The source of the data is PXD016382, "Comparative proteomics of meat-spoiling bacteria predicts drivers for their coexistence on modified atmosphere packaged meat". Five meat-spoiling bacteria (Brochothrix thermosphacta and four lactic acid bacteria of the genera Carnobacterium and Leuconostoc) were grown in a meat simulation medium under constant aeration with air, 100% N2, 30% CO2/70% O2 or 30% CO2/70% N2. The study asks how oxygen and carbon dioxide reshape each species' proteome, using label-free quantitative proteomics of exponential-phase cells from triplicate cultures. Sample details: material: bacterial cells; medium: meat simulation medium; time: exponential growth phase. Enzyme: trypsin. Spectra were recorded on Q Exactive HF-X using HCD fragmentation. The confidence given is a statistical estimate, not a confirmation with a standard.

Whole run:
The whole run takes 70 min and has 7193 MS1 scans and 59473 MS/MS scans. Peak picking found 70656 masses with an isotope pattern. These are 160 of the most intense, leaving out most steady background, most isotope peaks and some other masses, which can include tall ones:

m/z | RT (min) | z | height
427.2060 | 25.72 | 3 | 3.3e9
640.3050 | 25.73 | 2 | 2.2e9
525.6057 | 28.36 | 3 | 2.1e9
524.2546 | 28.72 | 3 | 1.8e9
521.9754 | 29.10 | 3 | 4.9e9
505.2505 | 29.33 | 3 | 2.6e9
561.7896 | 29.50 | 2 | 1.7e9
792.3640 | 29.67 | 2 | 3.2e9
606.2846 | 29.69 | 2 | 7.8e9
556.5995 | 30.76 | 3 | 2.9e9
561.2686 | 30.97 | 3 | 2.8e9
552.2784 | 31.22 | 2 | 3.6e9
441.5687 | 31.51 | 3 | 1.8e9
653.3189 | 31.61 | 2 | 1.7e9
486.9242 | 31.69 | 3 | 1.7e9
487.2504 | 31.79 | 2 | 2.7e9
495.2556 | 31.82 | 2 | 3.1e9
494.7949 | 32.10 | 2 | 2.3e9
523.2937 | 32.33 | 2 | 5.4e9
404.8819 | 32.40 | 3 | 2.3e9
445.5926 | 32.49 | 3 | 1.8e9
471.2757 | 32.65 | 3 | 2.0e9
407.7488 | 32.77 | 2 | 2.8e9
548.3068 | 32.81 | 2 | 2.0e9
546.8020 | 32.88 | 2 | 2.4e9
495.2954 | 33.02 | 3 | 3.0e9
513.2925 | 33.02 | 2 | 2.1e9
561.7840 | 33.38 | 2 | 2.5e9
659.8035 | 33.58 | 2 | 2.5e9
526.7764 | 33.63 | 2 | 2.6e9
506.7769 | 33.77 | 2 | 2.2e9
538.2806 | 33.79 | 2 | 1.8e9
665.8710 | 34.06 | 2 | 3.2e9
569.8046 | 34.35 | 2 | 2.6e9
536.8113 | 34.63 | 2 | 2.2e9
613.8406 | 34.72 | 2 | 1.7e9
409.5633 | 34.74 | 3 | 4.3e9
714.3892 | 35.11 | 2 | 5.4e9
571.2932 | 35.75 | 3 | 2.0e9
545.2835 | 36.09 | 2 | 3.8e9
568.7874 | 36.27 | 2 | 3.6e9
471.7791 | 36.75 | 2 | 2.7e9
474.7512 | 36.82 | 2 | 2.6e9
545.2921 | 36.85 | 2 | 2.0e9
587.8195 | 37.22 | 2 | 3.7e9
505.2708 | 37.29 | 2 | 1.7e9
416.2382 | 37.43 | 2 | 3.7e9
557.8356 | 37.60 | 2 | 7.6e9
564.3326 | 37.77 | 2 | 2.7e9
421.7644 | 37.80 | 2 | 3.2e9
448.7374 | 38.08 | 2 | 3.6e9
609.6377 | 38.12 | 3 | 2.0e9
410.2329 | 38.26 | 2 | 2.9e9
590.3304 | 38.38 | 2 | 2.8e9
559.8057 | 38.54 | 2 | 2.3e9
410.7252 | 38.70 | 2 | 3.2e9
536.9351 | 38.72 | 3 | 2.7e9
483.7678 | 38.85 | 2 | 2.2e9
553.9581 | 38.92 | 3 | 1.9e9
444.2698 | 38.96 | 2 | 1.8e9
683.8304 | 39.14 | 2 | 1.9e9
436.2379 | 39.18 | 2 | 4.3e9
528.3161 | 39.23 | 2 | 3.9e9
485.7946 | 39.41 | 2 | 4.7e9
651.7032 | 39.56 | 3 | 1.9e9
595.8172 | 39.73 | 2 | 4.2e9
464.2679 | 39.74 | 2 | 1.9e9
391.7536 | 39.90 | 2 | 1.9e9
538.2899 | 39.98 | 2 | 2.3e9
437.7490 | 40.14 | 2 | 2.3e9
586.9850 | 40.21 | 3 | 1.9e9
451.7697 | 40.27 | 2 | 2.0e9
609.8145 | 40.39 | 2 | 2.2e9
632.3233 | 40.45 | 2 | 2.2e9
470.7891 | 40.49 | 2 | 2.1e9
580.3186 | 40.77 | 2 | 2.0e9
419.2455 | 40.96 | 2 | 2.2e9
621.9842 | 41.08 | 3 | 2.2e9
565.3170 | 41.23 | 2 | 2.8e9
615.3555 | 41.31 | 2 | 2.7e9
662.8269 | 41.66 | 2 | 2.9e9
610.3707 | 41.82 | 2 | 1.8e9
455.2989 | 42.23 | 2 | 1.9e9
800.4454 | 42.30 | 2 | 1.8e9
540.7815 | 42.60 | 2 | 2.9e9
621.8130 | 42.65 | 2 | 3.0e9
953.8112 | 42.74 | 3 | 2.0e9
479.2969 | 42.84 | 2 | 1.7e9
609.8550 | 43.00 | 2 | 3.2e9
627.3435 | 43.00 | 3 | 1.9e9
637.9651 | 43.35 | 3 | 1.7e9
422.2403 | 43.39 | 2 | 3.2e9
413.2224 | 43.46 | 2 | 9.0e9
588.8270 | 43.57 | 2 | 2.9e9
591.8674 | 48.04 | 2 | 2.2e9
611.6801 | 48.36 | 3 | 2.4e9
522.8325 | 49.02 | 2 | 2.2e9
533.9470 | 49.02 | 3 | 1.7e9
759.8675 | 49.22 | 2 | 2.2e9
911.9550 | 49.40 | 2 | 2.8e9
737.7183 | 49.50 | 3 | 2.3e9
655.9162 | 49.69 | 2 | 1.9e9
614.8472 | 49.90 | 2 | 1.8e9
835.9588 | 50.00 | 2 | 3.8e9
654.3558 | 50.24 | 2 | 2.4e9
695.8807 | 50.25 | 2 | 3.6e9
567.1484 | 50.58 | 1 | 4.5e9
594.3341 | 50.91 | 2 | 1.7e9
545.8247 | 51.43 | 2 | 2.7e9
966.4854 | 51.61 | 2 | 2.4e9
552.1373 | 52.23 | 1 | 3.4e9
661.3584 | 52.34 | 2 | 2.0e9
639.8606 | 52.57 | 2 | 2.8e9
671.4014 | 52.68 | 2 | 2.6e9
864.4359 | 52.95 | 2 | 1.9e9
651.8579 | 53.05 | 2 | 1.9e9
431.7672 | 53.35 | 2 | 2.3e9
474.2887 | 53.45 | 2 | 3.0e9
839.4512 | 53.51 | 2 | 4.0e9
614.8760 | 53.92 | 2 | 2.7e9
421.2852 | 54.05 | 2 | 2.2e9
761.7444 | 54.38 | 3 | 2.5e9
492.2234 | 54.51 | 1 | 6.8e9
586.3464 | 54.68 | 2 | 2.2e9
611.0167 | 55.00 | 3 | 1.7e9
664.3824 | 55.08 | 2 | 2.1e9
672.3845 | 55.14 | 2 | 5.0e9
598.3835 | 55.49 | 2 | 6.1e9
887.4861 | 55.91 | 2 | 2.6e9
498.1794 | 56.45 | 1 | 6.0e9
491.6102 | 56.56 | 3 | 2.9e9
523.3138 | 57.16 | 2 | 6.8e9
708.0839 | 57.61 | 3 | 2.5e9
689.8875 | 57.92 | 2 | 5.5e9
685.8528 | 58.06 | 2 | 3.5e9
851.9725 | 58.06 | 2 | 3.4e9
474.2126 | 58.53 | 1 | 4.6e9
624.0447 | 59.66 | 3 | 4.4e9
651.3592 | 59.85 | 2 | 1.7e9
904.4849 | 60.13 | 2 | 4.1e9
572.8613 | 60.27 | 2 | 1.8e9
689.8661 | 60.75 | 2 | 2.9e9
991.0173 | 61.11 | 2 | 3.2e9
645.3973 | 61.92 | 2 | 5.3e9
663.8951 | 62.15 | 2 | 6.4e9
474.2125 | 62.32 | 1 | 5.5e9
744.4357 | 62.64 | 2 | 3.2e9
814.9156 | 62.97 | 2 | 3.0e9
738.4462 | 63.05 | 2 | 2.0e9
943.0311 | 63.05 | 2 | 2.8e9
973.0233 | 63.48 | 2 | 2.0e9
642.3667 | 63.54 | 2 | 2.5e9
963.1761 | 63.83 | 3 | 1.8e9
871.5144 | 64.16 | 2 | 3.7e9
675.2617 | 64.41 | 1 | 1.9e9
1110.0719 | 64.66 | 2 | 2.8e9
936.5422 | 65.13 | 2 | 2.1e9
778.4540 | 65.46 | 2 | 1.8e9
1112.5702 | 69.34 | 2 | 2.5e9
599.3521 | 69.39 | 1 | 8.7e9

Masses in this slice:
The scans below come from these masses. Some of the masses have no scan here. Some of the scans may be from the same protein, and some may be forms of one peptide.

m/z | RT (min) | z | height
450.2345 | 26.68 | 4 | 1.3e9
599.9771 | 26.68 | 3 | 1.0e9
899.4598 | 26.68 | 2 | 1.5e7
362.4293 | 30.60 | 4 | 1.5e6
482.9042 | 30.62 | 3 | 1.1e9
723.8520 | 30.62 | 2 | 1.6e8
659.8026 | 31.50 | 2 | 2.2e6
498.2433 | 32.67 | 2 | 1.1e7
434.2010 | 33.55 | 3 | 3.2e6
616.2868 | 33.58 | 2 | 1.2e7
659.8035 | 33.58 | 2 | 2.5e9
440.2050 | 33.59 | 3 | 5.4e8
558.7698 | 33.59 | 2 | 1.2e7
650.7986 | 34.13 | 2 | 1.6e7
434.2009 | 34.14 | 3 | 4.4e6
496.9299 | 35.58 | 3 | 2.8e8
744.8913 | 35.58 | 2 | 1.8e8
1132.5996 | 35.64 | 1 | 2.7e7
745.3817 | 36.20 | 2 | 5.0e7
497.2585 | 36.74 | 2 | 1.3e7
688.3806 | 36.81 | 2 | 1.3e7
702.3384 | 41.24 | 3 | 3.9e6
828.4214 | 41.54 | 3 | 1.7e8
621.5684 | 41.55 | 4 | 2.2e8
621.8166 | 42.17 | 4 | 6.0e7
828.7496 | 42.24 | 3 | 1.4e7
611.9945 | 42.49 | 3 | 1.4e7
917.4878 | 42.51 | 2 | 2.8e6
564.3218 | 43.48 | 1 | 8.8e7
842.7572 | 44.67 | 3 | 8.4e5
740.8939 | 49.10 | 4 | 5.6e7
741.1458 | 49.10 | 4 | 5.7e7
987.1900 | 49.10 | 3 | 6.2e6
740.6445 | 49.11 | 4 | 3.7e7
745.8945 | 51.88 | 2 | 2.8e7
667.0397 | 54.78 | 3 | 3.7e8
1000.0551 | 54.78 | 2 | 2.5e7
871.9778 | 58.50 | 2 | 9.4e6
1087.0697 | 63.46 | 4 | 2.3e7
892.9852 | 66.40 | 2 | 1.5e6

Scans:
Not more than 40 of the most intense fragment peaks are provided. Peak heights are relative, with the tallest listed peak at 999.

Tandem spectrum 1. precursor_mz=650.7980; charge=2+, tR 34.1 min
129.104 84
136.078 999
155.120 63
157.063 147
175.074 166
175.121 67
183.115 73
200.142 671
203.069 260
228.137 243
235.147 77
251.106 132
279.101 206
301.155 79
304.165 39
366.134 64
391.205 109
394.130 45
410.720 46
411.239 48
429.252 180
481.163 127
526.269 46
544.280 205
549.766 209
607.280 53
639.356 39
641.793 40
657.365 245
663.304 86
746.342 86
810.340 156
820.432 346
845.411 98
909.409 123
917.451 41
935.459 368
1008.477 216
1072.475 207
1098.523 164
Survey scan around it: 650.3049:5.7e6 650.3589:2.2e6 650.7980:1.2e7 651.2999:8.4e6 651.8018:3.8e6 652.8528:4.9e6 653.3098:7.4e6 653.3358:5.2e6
Fragment assignments:
y3 +D[Dehydrated]GK 301.155
y4 +K 429.252
y5 +D 544.280
y6 +L 657.365
y7 +Y 820.432
y7++ 410.720
y8 +D 935.459
y9 +Y 1098.523
y9++ 549.766
y10++ +D 607.280
b2 +SD 203.069
b3 +Y 366.134
b4 +D 481.163
y1-H2O 129.104
y4-H2O 411.239
y5-H2O 526.269
y6-H2O 639.356
y8-H2O 917.451
a2 175.074
parent-H2O++ 641.793
internal DY-CO 251.106
internal DY 279.101
internal DYD 394.130
immonium Y 136.078
Interpretation: SDYDYLDKD[Dehydrated]GK (probable, 85%); something else (outside chance, 15%)
Source protein: FMN-binding protein (MX635_08755, A0AAW8RBX1)

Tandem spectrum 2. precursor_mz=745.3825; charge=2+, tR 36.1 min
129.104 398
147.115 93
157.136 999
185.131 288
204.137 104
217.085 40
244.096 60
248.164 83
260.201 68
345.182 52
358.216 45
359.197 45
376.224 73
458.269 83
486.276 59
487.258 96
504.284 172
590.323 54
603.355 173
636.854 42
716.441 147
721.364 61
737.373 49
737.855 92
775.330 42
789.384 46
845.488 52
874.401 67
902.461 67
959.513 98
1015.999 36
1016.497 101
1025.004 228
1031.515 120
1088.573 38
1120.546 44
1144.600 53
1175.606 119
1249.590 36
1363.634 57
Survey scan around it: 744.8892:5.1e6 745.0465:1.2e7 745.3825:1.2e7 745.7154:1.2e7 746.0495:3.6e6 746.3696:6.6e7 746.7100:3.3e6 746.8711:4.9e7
Fragment assignments:
y1 +K 147.115
y2 +L 260.201
y7 789.384
y9 +EI 1031.515
y10 +I 1144.600
y11++ +K 636.854
b2 +TD 217.085
b3 +K 345.182
b4 +I 458.269
y1-H2O 129.104
Interpretation: TDKIEIDNNADLK with an M+1 precursor (favoured, 75%); something else (outside chance, 25%)
Source protein: FMN-binding protein (MX635_08755, A0AAW8RBX1), if the peptide is right

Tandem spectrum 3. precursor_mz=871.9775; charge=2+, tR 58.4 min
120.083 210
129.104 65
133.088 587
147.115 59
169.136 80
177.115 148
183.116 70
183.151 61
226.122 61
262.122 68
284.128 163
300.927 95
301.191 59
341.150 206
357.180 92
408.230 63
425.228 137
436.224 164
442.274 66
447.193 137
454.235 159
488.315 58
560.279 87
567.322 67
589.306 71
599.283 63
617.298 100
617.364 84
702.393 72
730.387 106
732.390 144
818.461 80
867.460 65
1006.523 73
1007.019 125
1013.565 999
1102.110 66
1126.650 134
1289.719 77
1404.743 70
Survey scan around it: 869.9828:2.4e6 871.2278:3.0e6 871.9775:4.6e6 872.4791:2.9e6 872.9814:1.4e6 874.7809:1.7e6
Fragment assignments:
y1 +K 147.115
y4 +ELV 488.315
y5 +E 617.364
y6 +N[Deamidated] 732.390
y9 +PAL 1013.565
y10 +I 1126.650
y11 +Y 1289.719
y12 +D 1404.743
b5 454.235
b6 +Y 617.298
b7 +I 730.387
y1-H2O 129.104
b5-H2O 436.224
a6 589.306
a7 702.393
internal GPA 226.122
internal PAD 284.128
internal GPAD 341.150
internal PADY 447.193
internal PADYI 560.279
Interpretation: IGPADYIPALN[Deamidated]EELVK (probable, 90%)
Source protein: FMN-binding protein (MX635_08755, A0AAW8RBX1)

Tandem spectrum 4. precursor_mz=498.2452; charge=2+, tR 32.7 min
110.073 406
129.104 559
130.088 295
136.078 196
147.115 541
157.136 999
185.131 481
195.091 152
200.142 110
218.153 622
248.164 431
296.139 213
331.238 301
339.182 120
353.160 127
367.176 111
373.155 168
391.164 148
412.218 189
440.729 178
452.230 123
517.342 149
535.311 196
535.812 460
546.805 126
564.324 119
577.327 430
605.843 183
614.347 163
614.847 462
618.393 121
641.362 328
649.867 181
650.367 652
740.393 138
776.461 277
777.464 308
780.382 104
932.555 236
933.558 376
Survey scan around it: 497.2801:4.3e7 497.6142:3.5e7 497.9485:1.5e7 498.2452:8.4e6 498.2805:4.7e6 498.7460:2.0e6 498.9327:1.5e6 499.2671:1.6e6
Fragment assignments:
y1 +K 147.115
y2 +T 248.164
y5 +SLE 577.327
y6 +Y 740.393
y7++ +T[Dehydrated] 412.218
y8++ +G 440.729
y1-H2O 129.104
y1-NH3 130.088
internal GT[Dehydrated]YS 391.164
immonium Y 136.078
Interpretation: DGT[Dehydrated]YSLETK (favoured, 70%); D[Dehydrated]GTYSLETK (outside chance, 20%)
Positional isomers that this scan does not fully resolve.
Source protein: FMN-binding protein (MX635_08755, A0AAW8RBX1)

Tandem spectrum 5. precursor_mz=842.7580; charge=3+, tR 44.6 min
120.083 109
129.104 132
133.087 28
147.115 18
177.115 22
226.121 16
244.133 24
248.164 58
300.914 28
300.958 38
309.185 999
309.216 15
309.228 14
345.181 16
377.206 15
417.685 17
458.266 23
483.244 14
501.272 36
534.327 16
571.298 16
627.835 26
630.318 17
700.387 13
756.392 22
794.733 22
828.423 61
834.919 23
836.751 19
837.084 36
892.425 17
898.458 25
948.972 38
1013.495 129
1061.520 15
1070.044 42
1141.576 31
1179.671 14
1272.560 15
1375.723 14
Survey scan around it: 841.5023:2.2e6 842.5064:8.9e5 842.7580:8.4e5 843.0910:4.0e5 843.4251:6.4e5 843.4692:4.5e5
Fragment assignments:
y1 +K 147.115
y2 +T 248.164
y3 +E 377.206
y8 898.458
y9 +D 1013.495
y10 +K 1141.576
y10++ 571.298
y11++ +L 627.835
y15++ 834.919
y16++ +D 892.425
y17++ +I 948.972
y19++ +IE 1070.044
y20+++ +K 756.392
y21+++ +D 794.733
b4 501.272
b5 +E 630.318
b11 1272.560
y1-H2O 129.104
y19-NH3++ 1061.520
parent-H2O+++ 836.751
parent-NH3+++ 837.084
Interpretation: [Carbamyl]-TDKIEIDNNADLKDGTYSLETK (favoured, 75%); something else (outside chance, 25%)
Source protein: FMN-binding protein (MX635_08755, A0AAW8RBX1), if the peptide is right

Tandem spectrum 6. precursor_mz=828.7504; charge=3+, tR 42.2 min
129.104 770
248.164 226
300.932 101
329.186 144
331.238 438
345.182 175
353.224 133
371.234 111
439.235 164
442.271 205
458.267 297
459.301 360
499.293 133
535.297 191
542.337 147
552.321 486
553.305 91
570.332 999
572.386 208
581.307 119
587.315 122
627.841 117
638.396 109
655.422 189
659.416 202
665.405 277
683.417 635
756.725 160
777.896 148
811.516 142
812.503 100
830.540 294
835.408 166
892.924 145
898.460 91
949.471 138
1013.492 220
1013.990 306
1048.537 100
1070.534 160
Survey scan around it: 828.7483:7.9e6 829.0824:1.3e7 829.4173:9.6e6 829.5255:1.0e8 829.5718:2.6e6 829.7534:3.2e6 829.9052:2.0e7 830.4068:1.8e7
Fragment assignments:
y2 +TK 248.164
y8 898.460
y9 +D 1013.492
y11++ +LK 627.841
y14++ +NAD 777.896
y15++ +N[Deamidated] 835.408
y16++ +D 892.924
y17++ +I 949.471
y18++ +E 1013.990
y19++ +I 1070.534
y20+++ +K 756.725
b3 +TDK 345.182
b4 +I 458.267
b5 +E 587.315
y1-H2O 129.104
internal KIE-H2O 353.224
internal KIE 371.234
Interpretation: TDKIEIDN[Deamidated]NADLKDGTYSLETK (favoured, 80%); TDKIEIDNN[Deamidated]ADLKDGTYSLETK (outside chance, 10%)
Positional isomers that this scan does not fully resolve.
Source protein: FMN-binding protein (MX635_08755, A0AAW8RBX1)

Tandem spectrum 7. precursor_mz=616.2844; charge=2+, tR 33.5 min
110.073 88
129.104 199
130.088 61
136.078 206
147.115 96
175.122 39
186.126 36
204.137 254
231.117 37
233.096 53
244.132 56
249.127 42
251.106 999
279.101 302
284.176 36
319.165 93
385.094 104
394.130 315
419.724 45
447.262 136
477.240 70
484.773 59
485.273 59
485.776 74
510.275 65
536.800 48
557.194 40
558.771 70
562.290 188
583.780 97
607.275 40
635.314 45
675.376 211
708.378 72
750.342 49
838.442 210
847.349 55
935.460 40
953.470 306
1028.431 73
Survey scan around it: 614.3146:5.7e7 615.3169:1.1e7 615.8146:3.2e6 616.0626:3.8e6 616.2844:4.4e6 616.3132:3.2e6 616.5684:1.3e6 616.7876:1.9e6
Fragment assignments:
y1 +K 147.115
y2 +G 204.137
y3 +D 319.165
y4 +K 447.262
y5 +D 562.290
y6 +L 675.376
y7 +Y 838.442
y7++ 419.724
y8 +D 953.470
y8++ 477.240
y9++ +Y 558.771
b2 +DY 279.101
b3 +D 394.130
b4 +Y 557.194
b8 1028.431
y1-H2O 129.104
y1-NH3 130.088
y2-H2O 186.126
y8-H2O 935.460
a2 251.106
parent-H2O++ 607.275
internal DK 244.132
immonium Y 136.078
Interpretation: DYDYLDKDGK (secure, 99%)
Source protein: FMN-binding protein (MX635_08755, A0AAW8RBX1)

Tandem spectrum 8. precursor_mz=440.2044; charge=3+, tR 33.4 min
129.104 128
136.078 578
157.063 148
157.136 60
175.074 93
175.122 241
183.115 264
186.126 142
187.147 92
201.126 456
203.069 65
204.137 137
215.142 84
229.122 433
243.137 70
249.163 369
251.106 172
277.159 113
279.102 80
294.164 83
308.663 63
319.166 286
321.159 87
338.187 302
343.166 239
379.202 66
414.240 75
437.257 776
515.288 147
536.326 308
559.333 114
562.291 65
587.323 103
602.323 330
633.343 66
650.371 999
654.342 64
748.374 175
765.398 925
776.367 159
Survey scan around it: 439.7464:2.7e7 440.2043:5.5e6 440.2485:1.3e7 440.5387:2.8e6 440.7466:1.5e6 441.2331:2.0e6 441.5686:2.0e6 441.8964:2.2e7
Against scan 1, this peptide measures about 18.01 Da heavier. The peaks in common include scan 1's b2. Shifted by that mass: scan 1's y3 to 319.166, y5 to 562.291.
Fragment assignments:
y2 +GK 204.137
y3 +D 319.166
y5 +DK 562.291
b2 +SD 203.069
y1-H2O 129.104
y2-H2O 186.126
a2 175.074
immonium Y 136.078
Interpretation: SDYDYLDKDGK (secure, 99%)
Source protein: FMN-binding protein (MX635_08755, A0AAW8RBX1)
Looks chimeric with: LDNVVYR/2 at m/z 439.74, with y1 175.122, b2 229.122, y2 338.187, b3 343.166, y3 437.257, y4 536.326, y5 650.371, y6 765.398

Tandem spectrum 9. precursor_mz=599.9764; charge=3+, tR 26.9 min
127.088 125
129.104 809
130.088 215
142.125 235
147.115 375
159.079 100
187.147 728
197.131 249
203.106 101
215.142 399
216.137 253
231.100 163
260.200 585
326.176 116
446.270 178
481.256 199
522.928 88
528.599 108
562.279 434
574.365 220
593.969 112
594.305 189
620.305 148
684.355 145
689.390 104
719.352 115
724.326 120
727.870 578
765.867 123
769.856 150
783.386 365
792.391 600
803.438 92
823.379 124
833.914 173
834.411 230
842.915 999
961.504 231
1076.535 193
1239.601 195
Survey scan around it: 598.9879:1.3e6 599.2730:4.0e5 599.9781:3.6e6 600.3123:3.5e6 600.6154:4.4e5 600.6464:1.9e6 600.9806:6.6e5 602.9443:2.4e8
Fragment assignments:
y1 +K 147.115
y2 +L 260.200
y4 +GE 446.270
y5 +K 574.365
y6 +D 689.390
y7 +N 803.438
y9 +GT 961.504
y9++ 481.256
y10 +D 1076.535
y11 +Y 1239.601
y11++ 620.305
y12++ +K 684.355
y13++ +S 727.870
y14++ +E 792.391
y14+++ 528.599
y15++ +T 842.915
y15+++ 562.279
b2 +IT 215.142
b14++ 769.856
y1-H2O 129.104
y1-NH3 130.088
y13-NH3++ 719.352
y14-H2O++ 783.386
y15-H2O++ 833.914
y15-NH3++ 834.411
b2-H2O 197.131
b3-H2O 326.176
a2 187.147
parent-H2O+++ 593.969
parent-NH3+++ 594.305
internal GT 159.079
internal TE-CO 203.106
internal SK 216.137
internal TE 231.100
Interpretation: ITESKYDGTNDKGELK (secure, 99%)
Source protein: FMN-binding protein (MX635_08755, A0AAW8RBX1)

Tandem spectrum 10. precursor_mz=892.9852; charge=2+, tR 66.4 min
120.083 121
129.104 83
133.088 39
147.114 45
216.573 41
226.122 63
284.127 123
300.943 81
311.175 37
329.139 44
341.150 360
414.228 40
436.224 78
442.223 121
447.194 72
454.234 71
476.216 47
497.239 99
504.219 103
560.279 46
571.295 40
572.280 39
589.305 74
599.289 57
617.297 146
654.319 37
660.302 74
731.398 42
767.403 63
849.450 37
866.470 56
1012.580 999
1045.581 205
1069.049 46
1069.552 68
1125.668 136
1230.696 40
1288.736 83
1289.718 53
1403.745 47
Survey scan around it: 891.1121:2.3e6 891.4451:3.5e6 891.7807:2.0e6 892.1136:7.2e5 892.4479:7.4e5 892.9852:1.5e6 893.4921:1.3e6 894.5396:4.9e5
Fragment assignments:
y1 +K 147.114
y6 731.398
y9 +PAL 1012.580
y10 +I 1125.668
y11 +Y 1288.736
y12 +D 1403.745
b3 +[Carbamyl]-IGP 311.175
b5 +AD 497.239
b6 +Y 660.302
a1 129.104
internal GPA 226.122
internal PAD 284.127
internal GPAD 341.150
internal PADY 447.194
internal PADYI 560.279
internal PALNEE 654.319
Interpretation: [Carbamyl]-IGPADYIPALNEELVK (uncertain, 40%); something else (uncertain, 60%)
Source protein: FMN-binding protein (MX635_08755, A0AAW8RBX1), if the peptide is right

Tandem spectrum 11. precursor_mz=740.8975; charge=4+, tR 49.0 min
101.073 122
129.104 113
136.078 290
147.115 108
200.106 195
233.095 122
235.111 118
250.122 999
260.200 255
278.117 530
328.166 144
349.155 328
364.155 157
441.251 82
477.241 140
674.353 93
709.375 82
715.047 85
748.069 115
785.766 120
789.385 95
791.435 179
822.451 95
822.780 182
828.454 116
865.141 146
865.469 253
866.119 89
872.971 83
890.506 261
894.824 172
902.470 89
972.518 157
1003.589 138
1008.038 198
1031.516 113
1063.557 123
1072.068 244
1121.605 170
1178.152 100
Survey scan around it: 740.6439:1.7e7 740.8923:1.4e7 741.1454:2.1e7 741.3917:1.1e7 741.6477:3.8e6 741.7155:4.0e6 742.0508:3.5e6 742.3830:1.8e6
Fragment assignments:
y1 +K 147.115
y2 +L 260.200
y6 674.353
y7 +D 789.385
y8 +I 902.470
y9 +E 1031.516
y16++ 872.971
y18++ +AQ 972.518
y19++ +A 1008.038
y20++ +Q 1072.068
y20+++ 715.047
y21++ +V 1121.605
y21+++ 748.069
y22++ +L 1178.152
y22+++ 785.766
y23+++ +Q 828.454
y25+++ +AQ 894.824
b2 +NY 278.117
b3 +A 349.155
y1-H2O 129.104
y20-NH3++ 1063.557
a2 250.122
internal AQ 200.106
internal YA 235.111
internal AQQ 328.166
internal AQQL 441.251
immonium Q 101.073
immonium Y 136.078
Interpretation: NYAQQLVQAAQAGKTDKIEIDNNADLK with an M+1 precursor (secure, 98%)
Source protein: FMN-binding protein (MX635_08755, A0AAW8RBX1)

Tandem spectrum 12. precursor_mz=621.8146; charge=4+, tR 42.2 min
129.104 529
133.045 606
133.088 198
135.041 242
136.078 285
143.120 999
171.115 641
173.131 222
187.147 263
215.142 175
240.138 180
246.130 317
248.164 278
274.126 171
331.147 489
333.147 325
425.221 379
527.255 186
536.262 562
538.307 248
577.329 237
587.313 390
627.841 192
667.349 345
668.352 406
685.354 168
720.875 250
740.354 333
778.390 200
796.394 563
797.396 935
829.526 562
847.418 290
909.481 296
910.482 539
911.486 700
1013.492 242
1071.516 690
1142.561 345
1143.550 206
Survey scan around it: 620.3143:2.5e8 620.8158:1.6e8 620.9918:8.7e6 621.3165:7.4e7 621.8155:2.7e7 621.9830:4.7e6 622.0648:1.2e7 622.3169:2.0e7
Fragment assignments:
y2 +TK 248.164
y5 +SLE 577.329
y9 1013.492
y11++ +LK 627.841
y12++ +D 685.354
y13++ +A 720.875
y14++ +N[Deamidated] 778.390
b5 587.313
y1-H2O 129.104
immonium Y 136.078
Interpretation: TDKIEIDNN[Deamidated]ADLKDGTYSLETK (favoured, 80%); TDKIEIDN[Deamidated]NADLKDGTYSLETK (outside chance, 5%)
Positional isomers that this scan does not fully resolve.
Source protein: FMN-binding protein (MX635_08755, A0AAW8RBX1)

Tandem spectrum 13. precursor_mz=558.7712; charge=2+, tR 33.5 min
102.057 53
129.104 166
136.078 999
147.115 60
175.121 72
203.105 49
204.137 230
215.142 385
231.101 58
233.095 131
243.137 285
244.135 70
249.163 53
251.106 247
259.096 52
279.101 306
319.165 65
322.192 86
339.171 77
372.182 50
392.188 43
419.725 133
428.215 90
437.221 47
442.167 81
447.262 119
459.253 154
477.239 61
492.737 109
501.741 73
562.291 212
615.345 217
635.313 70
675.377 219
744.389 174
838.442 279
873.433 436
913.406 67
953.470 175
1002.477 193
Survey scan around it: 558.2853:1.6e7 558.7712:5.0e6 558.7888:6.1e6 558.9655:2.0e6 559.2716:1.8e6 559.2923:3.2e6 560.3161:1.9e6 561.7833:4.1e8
Compared with scan 7, the neutral mass is about 115.03 Da lighter. The two peak together, so the shorter may have broken off the longer in the ion source. The peaks in common include scan 7's y3, y4, y5, y6, y7, y7++, y8 and y8++. Shifted by that mass: scan 7's b3 to 279.101 (b2 here), b4 to 442.167 (b3 here), b8 to 913.406 (b7 here).
Fragment assignments:
y1 +K 147.115
y2 +G 204.137
y3 +D 319.165
y4 +K 447.262
y5 +D 562.291
y6 +L 675.377
y7 +Y 838.442
y7++ 419.725
y8 +D 953.470
y8++ 477.239
b2 +YD 279.101
b3 +Y 442.167
b7 913.406
y1-H2O 129.104
a2 251.106
internal DK 244.135
internal DYL 392.188
immonium Y 136.078
Interpretation: YDYLDKDGK (secure, 99%)
Source protein: FMN-binding protein (MX635_08755, A0AAW8RBX1)

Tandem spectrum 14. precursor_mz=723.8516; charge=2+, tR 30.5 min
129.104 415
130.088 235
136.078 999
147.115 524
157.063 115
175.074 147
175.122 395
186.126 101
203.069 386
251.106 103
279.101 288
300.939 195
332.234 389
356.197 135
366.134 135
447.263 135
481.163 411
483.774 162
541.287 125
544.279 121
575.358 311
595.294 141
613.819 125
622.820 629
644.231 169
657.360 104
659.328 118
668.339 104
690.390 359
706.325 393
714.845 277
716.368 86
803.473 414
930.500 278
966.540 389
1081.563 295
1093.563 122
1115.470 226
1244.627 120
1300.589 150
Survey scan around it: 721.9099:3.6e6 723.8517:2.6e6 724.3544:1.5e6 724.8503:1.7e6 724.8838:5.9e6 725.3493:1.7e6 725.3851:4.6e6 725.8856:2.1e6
Relative to scan 8, this peptide measures about 128.10 Da heavier. The peaks in common include scan 8's b2. Shifted by that mass: scan 8's y2 to 332.234 (y3 here), y3 to 447.263 (y4 here), y5 to 690.390 (y6 here).
Fragment assignments:
y1 +K 147.115
y3 +GK 332.234
y4 +D 447.263
y5 +K 575.358
y6 +D 690.390
y7 +L 803.473
y8 +Y 966.540
y8++ 483.774
y9 +D 1081.563
y9++ 541.287
y10 +Y 1244.627
y10++ 622.820
b2 +SD 203.069
b3 +Y 366.134
b4 +D 481.163
b5 +Y 644.231
b9 1115.470
b11 +GK 1300.589
y1-H2O 129.104
y1-NH3 130.088
y10-H2O++ 613.819
a2 175.074
parent-H2O++ 714.845
internal GK 186.126
internal DY-CO 251.106
internal DY 279.101
immonium Y 136.078
Interpretation: SDYDYLDKDGKK (secure, 99%)
Source protein: FMN-binding protein (MX635_08755, A0AAW8RBX1)

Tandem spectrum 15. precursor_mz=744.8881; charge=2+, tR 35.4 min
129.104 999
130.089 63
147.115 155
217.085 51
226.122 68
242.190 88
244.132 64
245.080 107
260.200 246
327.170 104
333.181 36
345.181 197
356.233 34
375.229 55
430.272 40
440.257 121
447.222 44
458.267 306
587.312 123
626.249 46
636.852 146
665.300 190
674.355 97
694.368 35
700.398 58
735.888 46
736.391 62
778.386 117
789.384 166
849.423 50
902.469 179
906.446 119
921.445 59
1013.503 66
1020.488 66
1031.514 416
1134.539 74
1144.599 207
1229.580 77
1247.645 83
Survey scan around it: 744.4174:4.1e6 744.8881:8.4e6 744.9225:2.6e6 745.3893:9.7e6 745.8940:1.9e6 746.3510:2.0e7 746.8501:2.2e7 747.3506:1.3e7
Fragment assignments:
y1 +K 147.115
y2 +L 260.200
y3 +D 375.229
y6 +NNA 674.355
y7 +D 789.384
y8 +I 902.469
y9 +E 1031.514
y10 +I 1144.599
y11++ +K 636.852
y12++ +D 694.368
b2 +TD 217.085
b3 +K 345.181
b4 +I 458.267
b5 +E 587.312
b6 +I 700.398
b11 1229.580
y1-H2O 129.104
y1-NH3 130.089
y2-H2O 242.190
y9-H2O 1013.503
b3-H2O 327.170
b4-H2O 440.257
a4 430.272
parent-H2O++ 735.888
internal DK 244.132
parent-H2O++ isotope 736.391
Interpretation: TDKIEIDNNADLK (secure, 99%)
Source protein: FMN-binding protein (MX635_08755, A0AAW8RBX1)

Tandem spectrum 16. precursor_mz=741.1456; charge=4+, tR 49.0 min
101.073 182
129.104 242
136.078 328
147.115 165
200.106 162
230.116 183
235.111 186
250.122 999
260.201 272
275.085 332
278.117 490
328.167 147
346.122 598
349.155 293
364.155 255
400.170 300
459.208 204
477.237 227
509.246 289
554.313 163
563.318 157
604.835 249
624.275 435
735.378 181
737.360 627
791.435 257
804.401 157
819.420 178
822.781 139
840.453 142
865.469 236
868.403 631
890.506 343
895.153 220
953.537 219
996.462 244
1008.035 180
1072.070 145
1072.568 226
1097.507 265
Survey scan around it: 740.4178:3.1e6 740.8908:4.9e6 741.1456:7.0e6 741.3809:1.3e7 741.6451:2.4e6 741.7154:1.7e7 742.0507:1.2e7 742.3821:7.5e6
Fragment assignments:
y1 +K 147.115
y2 +L 260.201
y19++ 1008.035
y20++ +Q 1072.070
b2 +NY 278.117
b3 +A 349.155
y1-H2O 129.104
b4-H2O 459.208
a2 250.122
internal AQQ 328.167
immonium Q 101.073
immonium Y 136.078
y20++ isotope 1072.568
Interpretation: NYAQQLVQAAQAGKTDKIEIDNNADLK with an M+2 precursor (uncertain, 60%); something else (uncertain, 40%)
Source protein: FMN-binding protein (MX635_08755, A0AAW8RBX1), if the peptide is right

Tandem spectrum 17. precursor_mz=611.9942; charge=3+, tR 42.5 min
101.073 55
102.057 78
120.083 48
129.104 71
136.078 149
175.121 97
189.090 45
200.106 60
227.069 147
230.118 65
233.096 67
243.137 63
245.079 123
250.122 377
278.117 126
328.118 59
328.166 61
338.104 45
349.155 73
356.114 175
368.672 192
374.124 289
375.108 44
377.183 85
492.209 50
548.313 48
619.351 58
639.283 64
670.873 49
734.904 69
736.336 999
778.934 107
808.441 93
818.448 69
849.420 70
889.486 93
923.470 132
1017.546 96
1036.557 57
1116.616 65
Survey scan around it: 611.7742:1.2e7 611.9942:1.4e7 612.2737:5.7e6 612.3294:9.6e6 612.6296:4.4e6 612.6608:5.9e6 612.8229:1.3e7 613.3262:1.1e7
Fragment assignments:
y5 548.313
y6 +A 619.351
y8 +AQ 818.448
y9 +A 889.486
y10 +Q 1017.546
y11 +V 1116.616
y15++ 778.934
b2 +NY 278.117
b3 +A 349.155
y1-H2O 129.104
y13-NH3++ 670.873
y14-NH3++ 734.904
a2 250.122
internal AQQ 328.166
immonium Q 101.073
immonium Y 136.078
Interpretation: NYAQQLVQAAQAGKTDK (secure, 99%)
Source protein: FMN-binding protein (MX635_08755, A0AAW8RBX1)
Looks chimeric with: EDELPFDSDR/2 at m/z 611.77, with y1 175.121, b2 245.079, b3 374.124, y3 377.183, y4 492.209, y5 639.283, y6 736.336, y7 849.420

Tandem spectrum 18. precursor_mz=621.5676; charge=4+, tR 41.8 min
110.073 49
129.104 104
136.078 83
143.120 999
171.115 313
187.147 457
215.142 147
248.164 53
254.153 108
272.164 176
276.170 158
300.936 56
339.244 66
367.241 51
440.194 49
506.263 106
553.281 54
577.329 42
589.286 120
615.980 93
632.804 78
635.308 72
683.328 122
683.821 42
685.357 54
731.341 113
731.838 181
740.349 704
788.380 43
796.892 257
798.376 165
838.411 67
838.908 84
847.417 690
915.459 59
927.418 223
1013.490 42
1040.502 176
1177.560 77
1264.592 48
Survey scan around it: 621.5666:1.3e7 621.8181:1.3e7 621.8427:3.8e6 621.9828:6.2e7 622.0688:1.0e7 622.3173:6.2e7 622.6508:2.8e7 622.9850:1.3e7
Fragment assignments:
y2 +TK 248.164
y5 +SLE 577.329
y9 1013.490
y12++ +DLK 685.357
b7-NH3 798.376
immonium Y 136.078
Interpretation: TDKIEIDNNADLKDGTYSLETK (uncertain, 60%); something else (uncertain, 40%)
Source protein: FMN-binding protein (MX635_08755, A0AAW8RBX1), if the peptide is right

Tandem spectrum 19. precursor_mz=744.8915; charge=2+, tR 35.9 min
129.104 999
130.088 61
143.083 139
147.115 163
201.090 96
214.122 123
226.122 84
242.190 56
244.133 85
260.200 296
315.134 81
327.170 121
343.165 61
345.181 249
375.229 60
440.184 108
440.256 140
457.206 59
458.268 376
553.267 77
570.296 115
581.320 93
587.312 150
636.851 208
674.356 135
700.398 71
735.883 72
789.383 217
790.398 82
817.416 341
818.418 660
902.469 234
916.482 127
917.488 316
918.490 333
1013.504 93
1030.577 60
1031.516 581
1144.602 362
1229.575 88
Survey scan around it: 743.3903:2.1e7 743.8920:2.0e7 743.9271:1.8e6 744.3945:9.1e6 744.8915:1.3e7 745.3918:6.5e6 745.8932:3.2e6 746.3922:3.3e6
The same precursor as scan 15 and at about the same time. Shared peaks include scan 15's y2, y3, y6, y7, y8, y9, y10 and y11++.
Fragment assignments:
y1 +K 147.115
y2 +L 260.200
y3 +D 375.229
y6 +NNA 674.356
y7 +D 789.383
y8 +I 902.469
y9 +E 1031.516
y10 +I 1144.602
y11++ +K 636.851
b3 +TDK 345.181
b4 +I 458.268
b5 +E 587.312
b6 +I 700.398
b11 1229.575
y1-H2O 129.104
y1-NH3 130.088
y2-H2O 242.190
y9-H2O 1013.504
b3-H2O 327.170
b4-H2O 440.256
parent-H2O++ 735.883
internal DK 244.133
internal IDN 343.165
Interpretation: TDKIEIDNNADLK (secure, 99%)
Source protein: FMN-binding protein (MX635_08755, A0AAW8RBX1)

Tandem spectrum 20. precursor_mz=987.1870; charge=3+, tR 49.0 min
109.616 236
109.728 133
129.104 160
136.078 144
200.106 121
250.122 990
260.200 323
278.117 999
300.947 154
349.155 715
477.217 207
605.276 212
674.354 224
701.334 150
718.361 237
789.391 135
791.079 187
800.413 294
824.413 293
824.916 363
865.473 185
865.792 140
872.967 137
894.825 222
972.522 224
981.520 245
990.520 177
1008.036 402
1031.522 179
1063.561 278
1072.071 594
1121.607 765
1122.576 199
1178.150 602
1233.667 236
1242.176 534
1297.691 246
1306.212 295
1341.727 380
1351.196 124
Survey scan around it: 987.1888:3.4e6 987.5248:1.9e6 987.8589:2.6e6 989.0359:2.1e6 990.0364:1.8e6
Compared with scan 17, this peptide measures about 1125.58 Da heavier. The peaks in common include scan 17's b2 and b3. Moved by the same mass, divided by the ion's charge: scan 17's y15++ to 1341.727 (y25++ here).
Fragment assignments:
y2 +LK 260.200
y6 674.354
y7 +D 789.391
y9 +EI 1031.522
y16++ 872.967
y18++ +AQ 972.522
y19++ +A 1008.036
y20++ +Q 1072.071
y21++ +V 1121.607
y22++ +L 1178.150
y23++ +Q 1242.176
y24++ +Q 1306.212
y25++ +A 1341.727
y25+++ 894.825
b2 +NY 278.117
b3 +A 349.155
b4 +Q 477.217
b5 +Q 605.276
b6 +L 718.361
y1-H2O 129.104
y20-NH3++ 1063.561
y23-NH3++ 1233.667
y24-NH3++ 1297.691
b6-NH3 701.334
b7-NH3 800.413
a2 250.122
parent-NH3+++ 981.520
internal AQ 200.106
immonium Y 136.078
Interpretation: NYAQQLVQAAQAGKTDKIEIDNNADLK (probable, 90%)
Source protein: FMN-binding protein (MX635_08755, A0AAW8RBX1)

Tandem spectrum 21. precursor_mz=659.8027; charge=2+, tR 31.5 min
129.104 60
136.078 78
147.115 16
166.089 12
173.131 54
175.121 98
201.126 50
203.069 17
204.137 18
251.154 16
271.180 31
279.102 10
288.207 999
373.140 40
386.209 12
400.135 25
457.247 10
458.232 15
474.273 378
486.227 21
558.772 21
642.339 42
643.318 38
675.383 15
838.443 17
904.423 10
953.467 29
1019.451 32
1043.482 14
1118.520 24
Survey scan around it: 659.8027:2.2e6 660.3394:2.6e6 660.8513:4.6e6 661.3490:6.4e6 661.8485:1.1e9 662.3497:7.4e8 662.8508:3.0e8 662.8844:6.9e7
Against scan 1, this peptide measures about 18.01 Da heavier. Recurring here: that scan's b2. Shifted by that mass, divided by the ion's charge: that scan's y6 to 675.383, y7 to 838.443, y8 to 953.467, y9++ to 558.772.
Fragment assignments:
y1 +K 147.115
y2 +G 204.137
y6 675.383
y7 +Y 838.443
y8 +D 953.467
y9++ +Y 558.772
b2 +SD 203.069
y1-H2O 129.104
immonium Y 136.078
Interpretation: SDYDYLDKDGK (probable, 90%)
Source protein: FMN-binding protein (MX635_08755, A0AAW8RBX1)

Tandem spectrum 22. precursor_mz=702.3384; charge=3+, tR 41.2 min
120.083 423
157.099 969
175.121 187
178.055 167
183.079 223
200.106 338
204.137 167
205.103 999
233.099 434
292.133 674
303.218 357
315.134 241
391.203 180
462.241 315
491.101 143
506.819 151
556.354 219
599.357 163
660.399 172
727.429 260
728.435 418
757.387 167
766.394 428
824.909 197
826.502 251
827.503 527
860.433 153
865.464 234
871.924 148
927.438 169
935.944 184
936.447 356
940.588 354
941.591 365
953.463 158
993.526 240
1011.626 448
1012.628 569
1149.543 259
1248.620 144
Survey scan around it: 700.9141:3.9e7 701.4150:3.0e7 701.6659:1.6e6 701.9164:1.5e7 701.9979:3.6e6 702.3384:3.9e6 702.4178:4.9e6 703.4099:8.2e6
Fragment assignments:
y1 +R 175.121
y11 1149.543
y12 +V 1248.620
y16++ 824.909
y17++ +A 860.433
y19++ +DA 953.463
b2 +AQ 200.106
b3 +D 315.134
b2-NH3 183.079
immonium F 120.083
Interpretation: AQDAASVDVVSGATHSSEAFR (probable, 90%)
Source protein: FMN-binding protein (MX635_08755, A0AAW8RBX1)
Looks chimeric with: SGFVAIVGRPNVGK/2 at m/z 700.91, with y2 204.137, b3 292.133, b4 391.203, b5 462.241, y7 727.429, y8 826.502

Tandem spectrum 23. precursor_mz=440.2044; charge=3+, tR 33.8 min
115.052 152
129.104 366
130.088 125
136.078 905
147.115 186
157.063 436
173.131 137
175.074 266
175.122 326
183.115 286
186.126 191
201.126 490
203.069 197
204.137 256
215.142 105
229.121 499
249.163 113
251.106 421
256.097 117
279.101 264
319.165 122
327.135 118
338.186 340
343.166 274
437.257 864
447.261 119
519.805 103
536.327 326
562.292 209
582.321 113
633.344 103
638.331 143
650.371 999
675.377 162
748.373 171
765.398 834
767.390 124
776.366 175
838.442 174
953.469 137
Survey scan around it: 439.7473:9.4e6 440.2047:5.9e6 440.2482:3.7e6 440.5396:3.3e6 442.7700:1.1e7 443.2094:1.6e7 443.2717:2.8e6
The same precursor as scan 8 and at about the same time. The peaks in common include that scan's b2, y2, y3 and y5.
Fragment assignments:
y1 +K 147.115
y2 +G 204.137
y3 +D 319.165
y4 +K 447.261
y5 +D 562.292
y6 +L 675.377
y7 +Y 838.442
y8 +D 953.469
b2 +SD 203.069
y1-H2O 129.104
y1-NH3 130.088
y2-H2O 186.126
a2 175.074
immonium Y 136.078
Interpretation: SDYDYLDKDGK (secure, 99%)
Source protein: FMN-binding protein (MX635_08755, A0AAW8RBX1)
Looks chimeric with: LDNVVYR/2 at m/z 439.74, with y1 175.122, b2 229.121, y2 338.186, b3 343.166, y3 437.257, y4 536.327, y5 650.371, y6 765.398

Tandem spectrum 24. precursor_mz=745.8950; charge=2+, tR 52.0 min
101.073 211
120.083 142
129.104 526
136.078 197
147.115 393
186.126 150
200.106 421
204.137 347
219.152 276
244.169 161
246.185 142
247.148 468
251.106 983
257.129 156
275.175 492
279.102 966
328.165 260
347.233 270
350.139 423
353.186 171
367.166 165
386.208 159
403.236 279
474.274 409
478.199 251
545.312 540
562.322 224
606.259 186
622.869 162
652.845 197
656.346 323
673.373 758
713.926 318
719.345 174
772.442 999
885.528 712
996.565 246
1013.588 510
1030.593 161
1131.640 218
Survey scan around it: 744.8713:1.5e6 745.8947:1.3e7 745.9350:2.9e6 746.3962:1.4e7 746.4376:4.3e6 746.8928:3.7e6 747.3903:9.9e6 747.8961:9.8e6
Fragment assignments:
y1 +K 147.115
y2 +G 204.137
y3 +A 275.175
y4 +Q 403.236
y5 +A 474.274
y6 +A 545.312
y7 +Q 673.373
y8 +V 772.442
y9 +L 885.528
y10 +Q 1013.588
b2 +N[Deamidated]Y 279.102
b3 +A 350.139
b4 +Q 478.199
b5 +Q 606.259
b6 +L 719.345
y1-H2O 129.104
y2-H2O 186.126
y4-NH3 386.208
y7-NH3 656.346
y10-NH3 996.565
a2 251.106
internal AQ 200.106
internal QQ 257.129
internal AQQ 328.165
immonium Q 101.073
immonium Y 136.078
Interpretation: N[Deamidated]YAQQLVQAAQAGK (secure, 99%)
Source protein: FMN-binding protein (MX635_08755, A0AAW8RBX1)

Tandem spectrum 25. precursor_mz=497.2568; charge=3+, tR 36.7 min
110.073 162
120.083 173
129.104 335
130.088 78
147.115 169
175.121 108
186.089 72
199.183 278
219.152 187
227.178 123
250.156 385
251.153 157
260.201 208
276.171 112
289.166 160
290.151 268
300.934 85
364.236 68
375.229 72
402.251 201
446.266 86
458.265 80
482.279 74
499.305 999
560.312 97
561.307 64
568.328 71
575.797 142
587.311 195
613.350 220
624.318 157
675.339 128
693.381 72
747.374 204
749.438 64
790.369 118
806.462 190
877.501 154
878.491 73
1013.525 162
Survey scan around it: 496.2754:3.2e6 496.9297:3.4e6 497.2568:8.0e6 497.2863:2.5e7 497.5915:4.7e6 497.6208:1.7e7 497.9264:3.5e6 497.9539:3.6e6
Against scan 19, this peptide measures about 0.98 Da heavier. Shared peaks include scan 19's b4, b5, y1, y2 and y3. Shifted by that mass: scan 19's y6 to 675.339, y7 to 790.369.
Fragment assignments:
y1 +K 147.115
y2 +L 260.201
y3 +D 375.229
y4 +A 446.266
y5 +N 560.312
y6 +N[Deamidated] 675.339
y7 +D 790.369
b4 458.265
b5 +E 587.311
y1-H2O 129.104
y1-NH3 130.088
Interpretation: TDKIEIDN[Deamidated]NADLK (probable, 95%)
Source protein: FMN-binding protein (MX635_08755, A0AAW8RBX1)

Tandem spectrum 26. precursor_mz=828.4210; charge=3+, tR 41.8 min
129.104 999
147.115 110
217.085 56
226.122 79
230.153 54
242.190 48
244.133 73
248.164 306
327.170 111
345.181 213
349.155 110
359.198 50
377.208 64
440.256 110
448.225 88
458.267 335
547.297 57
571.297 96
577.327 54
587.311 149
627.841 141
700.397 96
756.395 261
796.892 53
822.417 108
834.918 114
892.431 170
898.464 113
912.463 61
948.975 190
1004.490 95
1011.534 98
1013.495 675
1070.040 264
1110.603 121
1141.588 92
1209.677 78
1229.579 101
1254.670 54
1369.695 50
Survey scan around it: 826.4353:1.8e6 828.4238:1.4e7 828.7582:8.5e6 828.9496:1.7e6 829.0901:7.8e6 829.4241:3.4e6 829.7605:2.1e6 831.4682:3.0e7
Against scan 19, this peptide measures about 994.47 Da heavier. Recurring here: scan 19's b3, b4, b5, b6, b11 and y1. Moved by the same mass: scan 19's y2 to 1254.670 (y11 here), y3 to 1369.695 (y12 here).
Fragment assignments:
y1 +K 147.115
y2 +T 248.164
y3 +E 377.208
y5 +SL 577.327
y8 +GTY 898.464
y9 +D 1013.495
y10 +K 1141.588
y10++ 571.297
y11 +L 1254.670
y11++ 627.841
y12 +D 1369.695
y15++ +NNA 834.918
y16++ +D 892.431
y17++ +I 948.975
y19++ +IE 1070.040
y20+++ +K 756.395
b2 +TD 217.085
b3 +K 345.181
b4 +I 458.267
b5 +E 587.311
b6 +I 700.397
b11 1229.579
y1-H2O 129.104
y2-H2O 230.153
y3-H2O 359.198
y18-H2O++ 1004.490
b3-H2O 327.170
b4-H2O 440.256
parent-H2O+++ 822.417
internal KI 242.190
internal DK 244.133
Interpretation: TDKIEIDNNADLKDGTYSLETK (secure, 99%)
Source protein: FMN-binding protein (MX635_08755, A0AAW8RBX1)
Looks chimeric with: GYQVVVVDNLQTGHK/2 at m/z 828.95, with b3 349.155, b4 448.225, b5 547.297, y8 912.463, y9 1011.534, y10 1110.603, y11 1209.677

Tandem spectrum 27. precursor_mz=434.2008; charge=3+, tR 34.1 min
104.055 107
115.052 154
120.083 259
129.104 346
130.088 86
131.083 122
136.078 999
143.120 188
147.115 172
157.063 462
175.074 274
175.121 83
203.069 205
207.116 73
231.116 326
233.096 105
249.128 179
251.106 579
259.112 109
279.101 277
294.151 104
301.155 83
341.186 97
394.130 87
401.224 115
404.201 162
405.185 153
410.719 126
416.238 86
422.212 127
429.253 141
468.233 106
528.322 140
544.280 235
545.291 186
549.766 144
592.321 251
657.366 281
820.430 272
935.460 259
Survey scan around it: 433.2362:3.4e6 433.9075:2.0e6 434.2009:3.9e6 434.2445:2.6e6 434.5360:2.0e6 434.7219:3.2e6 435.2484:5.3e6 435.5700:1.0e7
The same neutral mass as scan 1, in a different charge state and at about the same time. Recurring here: scan 1's y3, y4, y5, y6, y7, y7++, y8 and y9++.
Fragment assignments:
y1 +K 147.115
y3 +D[Dehydrated]G 301.155
y4 +K 429.253
y5 +D 544.280
y6 +L 657.366
y7 +Y 820.430
y7++ 410.719
y8 +D 935.460
y8++ 468.233
y9++ +Y 549.766
b2 +SD 203.069
y1-H2O 129.104
y1-NH3 130.088
a2 175.074
internal DY-CO 251.106
internal DY 279.101
internal DYD 394.130
immonium Y 136.078
Interpretation: SDYDYLDKD[Dehydrated]GK (probable, 85%); something else (outside chance, 15%)
Source protein: FMN-binding protein (MX635_08755, A0AAW8RBX1)

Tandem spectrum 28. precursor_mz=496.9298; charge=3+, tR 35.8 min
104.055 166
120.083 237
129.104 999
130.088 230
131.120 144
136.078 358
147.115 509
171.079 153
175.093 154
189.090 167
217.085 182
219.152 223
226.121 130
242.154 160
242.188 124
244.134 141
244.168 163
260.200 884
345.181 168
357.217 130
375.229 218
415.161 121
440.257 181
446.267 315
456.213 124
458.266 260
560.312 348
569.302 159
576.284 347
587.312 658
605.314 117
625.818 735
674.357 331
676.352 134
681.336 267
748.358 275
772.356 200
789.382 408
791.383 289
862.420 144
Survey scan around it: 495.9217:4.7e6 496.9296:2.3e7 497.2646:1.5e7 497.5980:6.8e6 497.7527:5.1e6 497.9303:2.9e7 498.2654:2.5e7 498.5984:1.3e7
The same neutral mass as scan 19, at another charge and at about the same time. Recurring here: scan 19's b3, b4, b5, y1, y2, y3, y6 and y7.
Fragment assignments:
y1 +K 147.115
y2 +L 260.200
y3 +D 375.229
y4 +A 446.267
y5 +N 560.312
y6 +N 674.357
y7 +D 789.382
b2 +TD 217.085
b3 +K 345.181
b4 +I 458.266
b5 +E 587.312
y1-H2O 129.104
y1-NH3 130.088
y2-H2O 242.188
y3-H2O 357.217
y7-NH3 772.356
b4-H2O 440.257
b5-H2O 569.302
a2 189.090
internal DK 244.134
internal DNNA 415.161
Interpretation: TDKIEIDNNADLK (secure, 99%)
Source protein: FMN-binding protein (MX635_08755, A0AAW8RBX1)
Looks chimeric with: MADAMIEGR/2 at m/z 497.24, with y5 605.314, y6 676.352, y7 791.383, y8 862.420

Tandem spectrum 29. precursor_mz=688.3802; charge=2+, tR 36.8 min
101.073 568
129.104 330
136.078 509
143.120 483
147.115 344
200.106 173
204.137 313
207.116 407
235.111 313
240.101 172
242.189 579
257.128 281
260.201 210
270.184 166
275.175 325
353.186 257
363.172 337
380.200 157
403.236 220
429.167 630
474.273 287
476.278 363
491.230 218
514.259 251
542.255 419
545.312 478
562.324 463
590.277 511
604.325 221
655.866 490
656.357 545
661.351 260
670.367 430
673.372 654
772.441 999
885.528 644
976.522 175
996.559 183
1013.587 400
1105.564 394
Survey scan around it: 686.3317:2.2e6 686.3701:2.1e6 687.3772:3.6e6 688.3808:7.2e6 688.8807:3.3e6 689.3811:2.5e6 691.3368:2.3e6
Against scan 24, this peptide measures about 115.03 Da lighter. Shared peaks include that scan's y3, y4, y5, y6, y7, y8, y9 and y10. Moved by the same mass: scan 24's b3 to 235.111 (b2 here), b4 to 363.172 (b3 here), b5 to 491.230 (b4 here).
Fragment assignments:
y1 +K 147.115
y2 +G 204.137
y3 +A 275.175
y4 +Q 403.236
y5 +A 474.273
y6 +A 545.312
y7 +Q 673.372
y8 +V 772.441
y9 +L 885.528
y10 +Q 1013.587
b2 +YA 235.111
b3 +Q 363.172
b4 +Q 491.230
y1-H2O 129.104
y10-NH3 996.559
a2 207.116
internal AQ 200.106
internal QQ 257.128
immonium Q 101.073
immonium Y 136.078
Interpretation: YAQQLVQAAQAGK (secure, 99%)
Source protein: FMN-binding protein (MX635_08755, A0AAW8RBX1)

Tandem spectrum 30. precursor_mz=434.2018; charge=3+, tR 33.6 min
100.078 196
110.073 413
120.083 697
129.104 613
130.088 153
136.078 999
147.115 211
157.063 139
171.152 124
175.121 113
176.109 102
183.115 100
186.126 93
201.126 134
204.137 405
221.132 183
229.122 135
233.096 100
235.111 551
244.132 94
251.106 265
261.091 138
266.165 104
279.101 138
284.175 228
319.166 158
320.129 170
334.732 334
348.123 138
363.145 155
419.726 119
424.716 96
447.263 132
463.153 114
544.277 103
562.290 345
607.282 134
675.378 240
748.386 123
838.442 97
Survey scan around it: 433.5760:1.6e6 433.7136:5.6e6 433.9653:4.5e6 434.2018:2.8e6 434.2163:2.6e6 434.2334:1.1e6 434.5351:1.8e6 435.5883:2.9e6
Fragment assignments:
y1 +K 147.115
y2 +G 204.137
y3 +D 319.166
y4 +K 447.263
y5 +D 562.290
y6 +L 675.378
y7 +Y 838.442
y7++ 419.726
y10++ +D[Dehydrated]YD 607.282
b3 +SD[Dehydrated]Y 348.123
b4 +D 463.153
y1-H2O 129.104
y1-NH3 130.088
y2-H2O 186.126
y5-H2O 544.277
a2 157.063
a3 320.129
internal LD-CO 201.126
internal LD 229.122
internal D[Dehydrated]Y-CO 233.096
internal DK 244.132
internal YD-CO 251.106
internal D[Dehydrated]Y 261.091
internal YD 279.101
immonium Y 136.078
Interpretation: SD[Dehydrated]YDYLDKDGK (uncertain, 45%); SDYD[Dehydrated]YLDKDGK (outside chance, 35%); S[Dehydrated]DYDYLDKDGK (outside chance, 5%)
Positional isomers that this scan does not fully resolve.
Source protein: FMN-binding protein (MX635_08755, A0AAW8RBX1)

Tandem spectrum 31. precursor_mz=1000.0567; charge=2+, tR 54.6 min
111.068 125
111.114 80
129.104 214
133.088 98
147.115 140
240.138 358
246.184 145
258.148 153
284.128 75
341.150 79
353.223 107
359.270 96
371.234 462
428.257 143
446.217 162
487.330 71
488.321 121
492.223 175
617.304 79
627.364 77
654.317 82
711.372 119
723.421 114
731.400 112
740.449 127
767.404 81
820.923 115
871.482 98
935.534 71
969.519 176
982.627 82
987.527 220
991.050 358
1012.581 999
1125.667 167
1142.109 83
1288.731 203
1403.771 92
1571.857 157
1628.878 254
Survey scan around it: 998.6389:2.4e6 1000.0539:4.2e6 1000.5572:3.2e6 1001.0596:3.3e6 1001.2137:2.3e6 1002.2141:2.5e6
Fragment assignments:
y1 +K 147.115
y2 +V 246.184
y3 +L 359.270
y6 +NEE 731.400
y9 +PAL 1012.581
y10 +I 1125.667
y11 +Y 1288.731
y12 +D 1403.771
y14 +PA 1571.857
y15 +G 1628.878
y16++ +I 871.482
y17++ +K 935.534
b2 +EK 258.148
b3 +I 371.234
b4 +G 428.257
b7 +PAD 711.372
b9 +YI 987.527
b15++ 820.923
y1-H2O 129.104
b2-H2O 240.138
b3-H2O 353.223
b9-H2O 969.519
parent-H2O++ 991.050
internal PAD 284.128
internal GPAD 341.150
internal PALNEE 654.317
Interpretation: EKIGPADYIPALNEELVK (secure, 99%)
Source protein: FMN-binding protein (MX635_08755, A0AAW8RBX1)

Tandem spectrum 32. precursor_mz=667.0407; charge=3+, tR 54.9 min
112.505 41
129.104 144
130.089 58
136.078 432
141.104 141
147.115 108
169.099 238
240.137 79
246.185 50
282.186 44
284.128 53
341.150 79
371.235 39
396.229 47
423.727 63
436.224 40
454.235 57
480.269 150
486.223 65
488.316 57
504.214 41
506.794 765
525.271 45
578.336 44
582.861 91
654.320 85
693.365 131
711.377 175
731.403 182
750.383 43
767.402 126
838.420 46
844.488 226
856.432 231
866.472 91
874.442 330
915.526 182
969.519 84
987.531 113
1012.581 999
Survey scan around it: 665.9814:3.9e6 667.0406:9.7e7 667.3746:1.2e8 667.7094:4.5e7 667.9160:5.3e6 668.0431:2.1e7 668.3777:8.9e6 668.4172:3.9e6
Same neutral mass as scan 31, in a different charge state and at about the same time. Recurring here: that scan's b3, b7, b9, y1, y2, y6 and y9.
Fragment assignments:
y1 +K 147.115
y2 +V 246.185
y4 +EL 488.316
y6 +NE 731.403
y7 +L 844.488
y8 +A 915.526
y9 +P 1012.581
y9++ 506.794
b3 +EKI 371.235
b7 711.377
b8 +Y 874.442
b9 +I 987.531
y1-H2O 129.104
y1-NH3 130.089
b2-H2O 240.137
b6-H2O 578.336
b7-H2O 693.365
b8-H2O 856.432
b9-H2O 969.519
internal PA-CO 141.104
internal PA 169.099
internal IPA 282.186
internal PAD 284.128
internal GPAD 341.150
internal PALN 396.229
internal LNEE 486.223
internal PALNE 525.271
internal PALNEE 654.320
immonium Y 136.078
Interpretation: EKIGPADYIPALNEELVK (secure, 99%)
Source protein: FMN-binding protein (MX635_08755, A0AAW8RBX1)

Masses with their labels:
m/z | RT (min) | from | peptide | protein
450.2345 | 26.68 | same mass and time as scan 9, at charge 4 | ITESKYDGTNDKGELK | FMN-binding protein (A0AAW8RBX1)
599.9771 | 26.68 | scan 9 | ITESKYDGTNDKGELK | FMN-binding protein (A0AAW8RBX1)
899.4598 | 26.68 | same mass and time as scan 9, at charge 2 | ITESKYDGTNDKGELK | FMN-binding protein (A0AAW8RBX1)
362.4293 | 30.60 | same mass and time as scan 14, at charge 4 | SDYDYLDKDGKK | FMN-binding protein (A0AAW8RBX1)
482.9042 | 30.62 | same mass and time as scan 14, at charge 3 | SDYDYLDKDGKK | FMN-binding protein (A0AAW8RBX1)
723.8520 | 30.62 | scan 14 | SDYDYLDKDGKK | FMN-binding protein (A0AAW8RBX1)
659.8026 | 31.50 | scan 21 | SDYDYLDKDGK | FMN-binding protein (A0AAW8RBX1)
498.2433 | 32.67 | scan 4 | DGT[Dehydrated]YSLETK (site uncertain) | FMN-binding protein (A0AAW8RBX1)
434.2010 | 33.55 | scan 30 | SD[Dehydrated]YDYLDKDGK (site uncertain) | FMN-binding protein (A0AAW8RBX1)
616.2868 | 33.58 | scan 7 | DYDYLDKDGK | FMN-binding protein (A0AAW8RBX1)
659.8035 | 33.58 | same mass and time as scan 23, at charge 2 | SDYDYLDKDGK | FMN-binding protein (A0AAW8RBX1)
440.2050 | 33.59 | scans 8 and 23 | SDYDYLDKDGK | FMN-binding protein (A0AAW8RBX1)
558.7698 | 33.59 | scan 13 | YDYLDKDGK | FMN-binding protein (A0AAW8RBX1)
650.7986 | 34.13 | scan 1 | SDYDYLDKD[Dehydrated]GK | FMN-binding protein (A0AAW8RBX1)
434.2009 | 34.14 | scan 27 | SDYDYLDKD[Dehydrated]GK | FMN-binding protein (A0AAW8RBX1)
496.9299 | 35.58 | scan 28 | TDKIEIDNNADLK | FMN-binding protein (A0AAW8RBX1)
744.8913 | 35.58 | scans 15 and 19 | TDKIEIDNNADLK | FMN-binding protein (A0AAW8RBX1)
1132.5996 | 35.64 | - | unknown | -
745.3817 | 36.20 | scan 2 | TDKIEIDNNADLK with an M+1 precursor (uncertain) | FMN-binding protein (A0AAW8RBX1), if the peptide is right
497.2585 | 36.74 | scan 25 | TDKIEIDN[Deamidated]NADLK | FMN-binding protein (A0AAW8RBX1)
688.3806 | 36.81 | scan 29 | YAQQLVQAAQAGK | FMN-binding protein (A0AAW8RBX1)
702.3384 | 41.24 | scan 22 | AQDAASVDVVSGATHSSEAFR | FMN-binding protein (A0AAW8RBX1)
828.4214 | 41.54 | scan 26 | TDKIEIDNNADLKDGTYSLETK | FMN-binding protein (A0AAW8RBX1)
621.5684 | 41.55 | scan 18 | TDKIEIDNNADLKDGTYSLETK (uncertain) | FMN-binding protein (A0AAW8RBX1), if the peptide is right
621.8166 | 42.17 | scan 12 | TDKIEIDNN[Deamidated]ADLKDGTYSLETK (site uncertain) | FMN-binding protein (A0AAW8RBX1)
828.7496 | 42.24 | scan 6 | TDKIEIDN[Deamidated]NADLKDGTYSLETK (site uncertain) | FMN-binding protein (A0AAW8RBX1)
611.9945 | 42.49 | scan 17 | NYAQQLVQAAQAGKTDK | FMN-binding protein (A0AAW8RBX1)
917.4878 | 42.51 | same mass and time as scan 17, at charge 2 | NYAQQLVQAAQAGKTDK | FMN-binding protein (A0AAW8RBX1)
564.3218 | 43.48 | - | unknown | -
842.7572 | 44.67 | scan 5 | [Carbamyl]-TDKIEIDNNADLKDGTYSLETK (uncertain) | FMN-binding protein (A0AAW8RBX1), if the peptide is right
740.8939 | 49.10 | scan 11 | NYAQQLVQAAQAGKTDKIEIDNNADLK with an M+1 precursor | FMN-binding protein (A0AAW8RBX1)
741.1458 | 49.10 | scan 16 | NYAQQLVQAAQAGKTDKIEIDNNADLK with an M+2 precursor (uncertain) | FMN-binding protein (A0AAW8RBX1), if the peptide is right
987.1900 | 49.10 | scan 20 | NYAQQLVQAAQAGKTDKIEIDNNADLK | FMN-binding protein (A0AAW8RBX1)
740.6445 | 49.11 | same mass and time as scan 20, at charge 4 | NYAQQLVQAAQAGKTDKIEIDNNADLK | FMN-binding protein (A0AAW8RBX1)
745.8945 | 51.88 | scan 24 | N[Deamidated]YAQQLVQAAQAGK | FMN-binding protein (A0AAW8RBX1)
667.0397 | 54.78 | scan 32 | EKIGPADYIPALNEELVK | FMN-binding protein (A0AAW8RBX1)
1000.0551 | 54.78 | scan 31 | EKIGPADYIPALNEELVK | FMN-binding protein (A0AAW8RBX1)
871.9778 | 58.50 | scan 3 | IGPADYIPALN[Deamidated]EELVK | FMN-binding protein (A0AAW8RBX1)
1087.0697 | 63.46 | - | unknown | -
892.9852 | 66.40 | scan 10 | [Carbamyl]-IGPADYIPALNEELVK (only a guess) | FMN-binding protein (A0AAW8RBX1), if the peptide is right

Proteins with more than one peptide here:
- Scans 1, 3, 4, 6, 7, 8, 9, 11, 12, 13, 14, 15, 17, 19, 20, 21, 22, 23, 24, 25, 26, 27, 28, 29, 30, 31 and 32: 15 peptides of FMN-binding protein (MX635_08755, A0AAW8RBX1). These scans cover residues 94-105, 122-196 and 215-230 of its 311 residues. Scans 2, 5, 10, 16 and 18 may belong here too.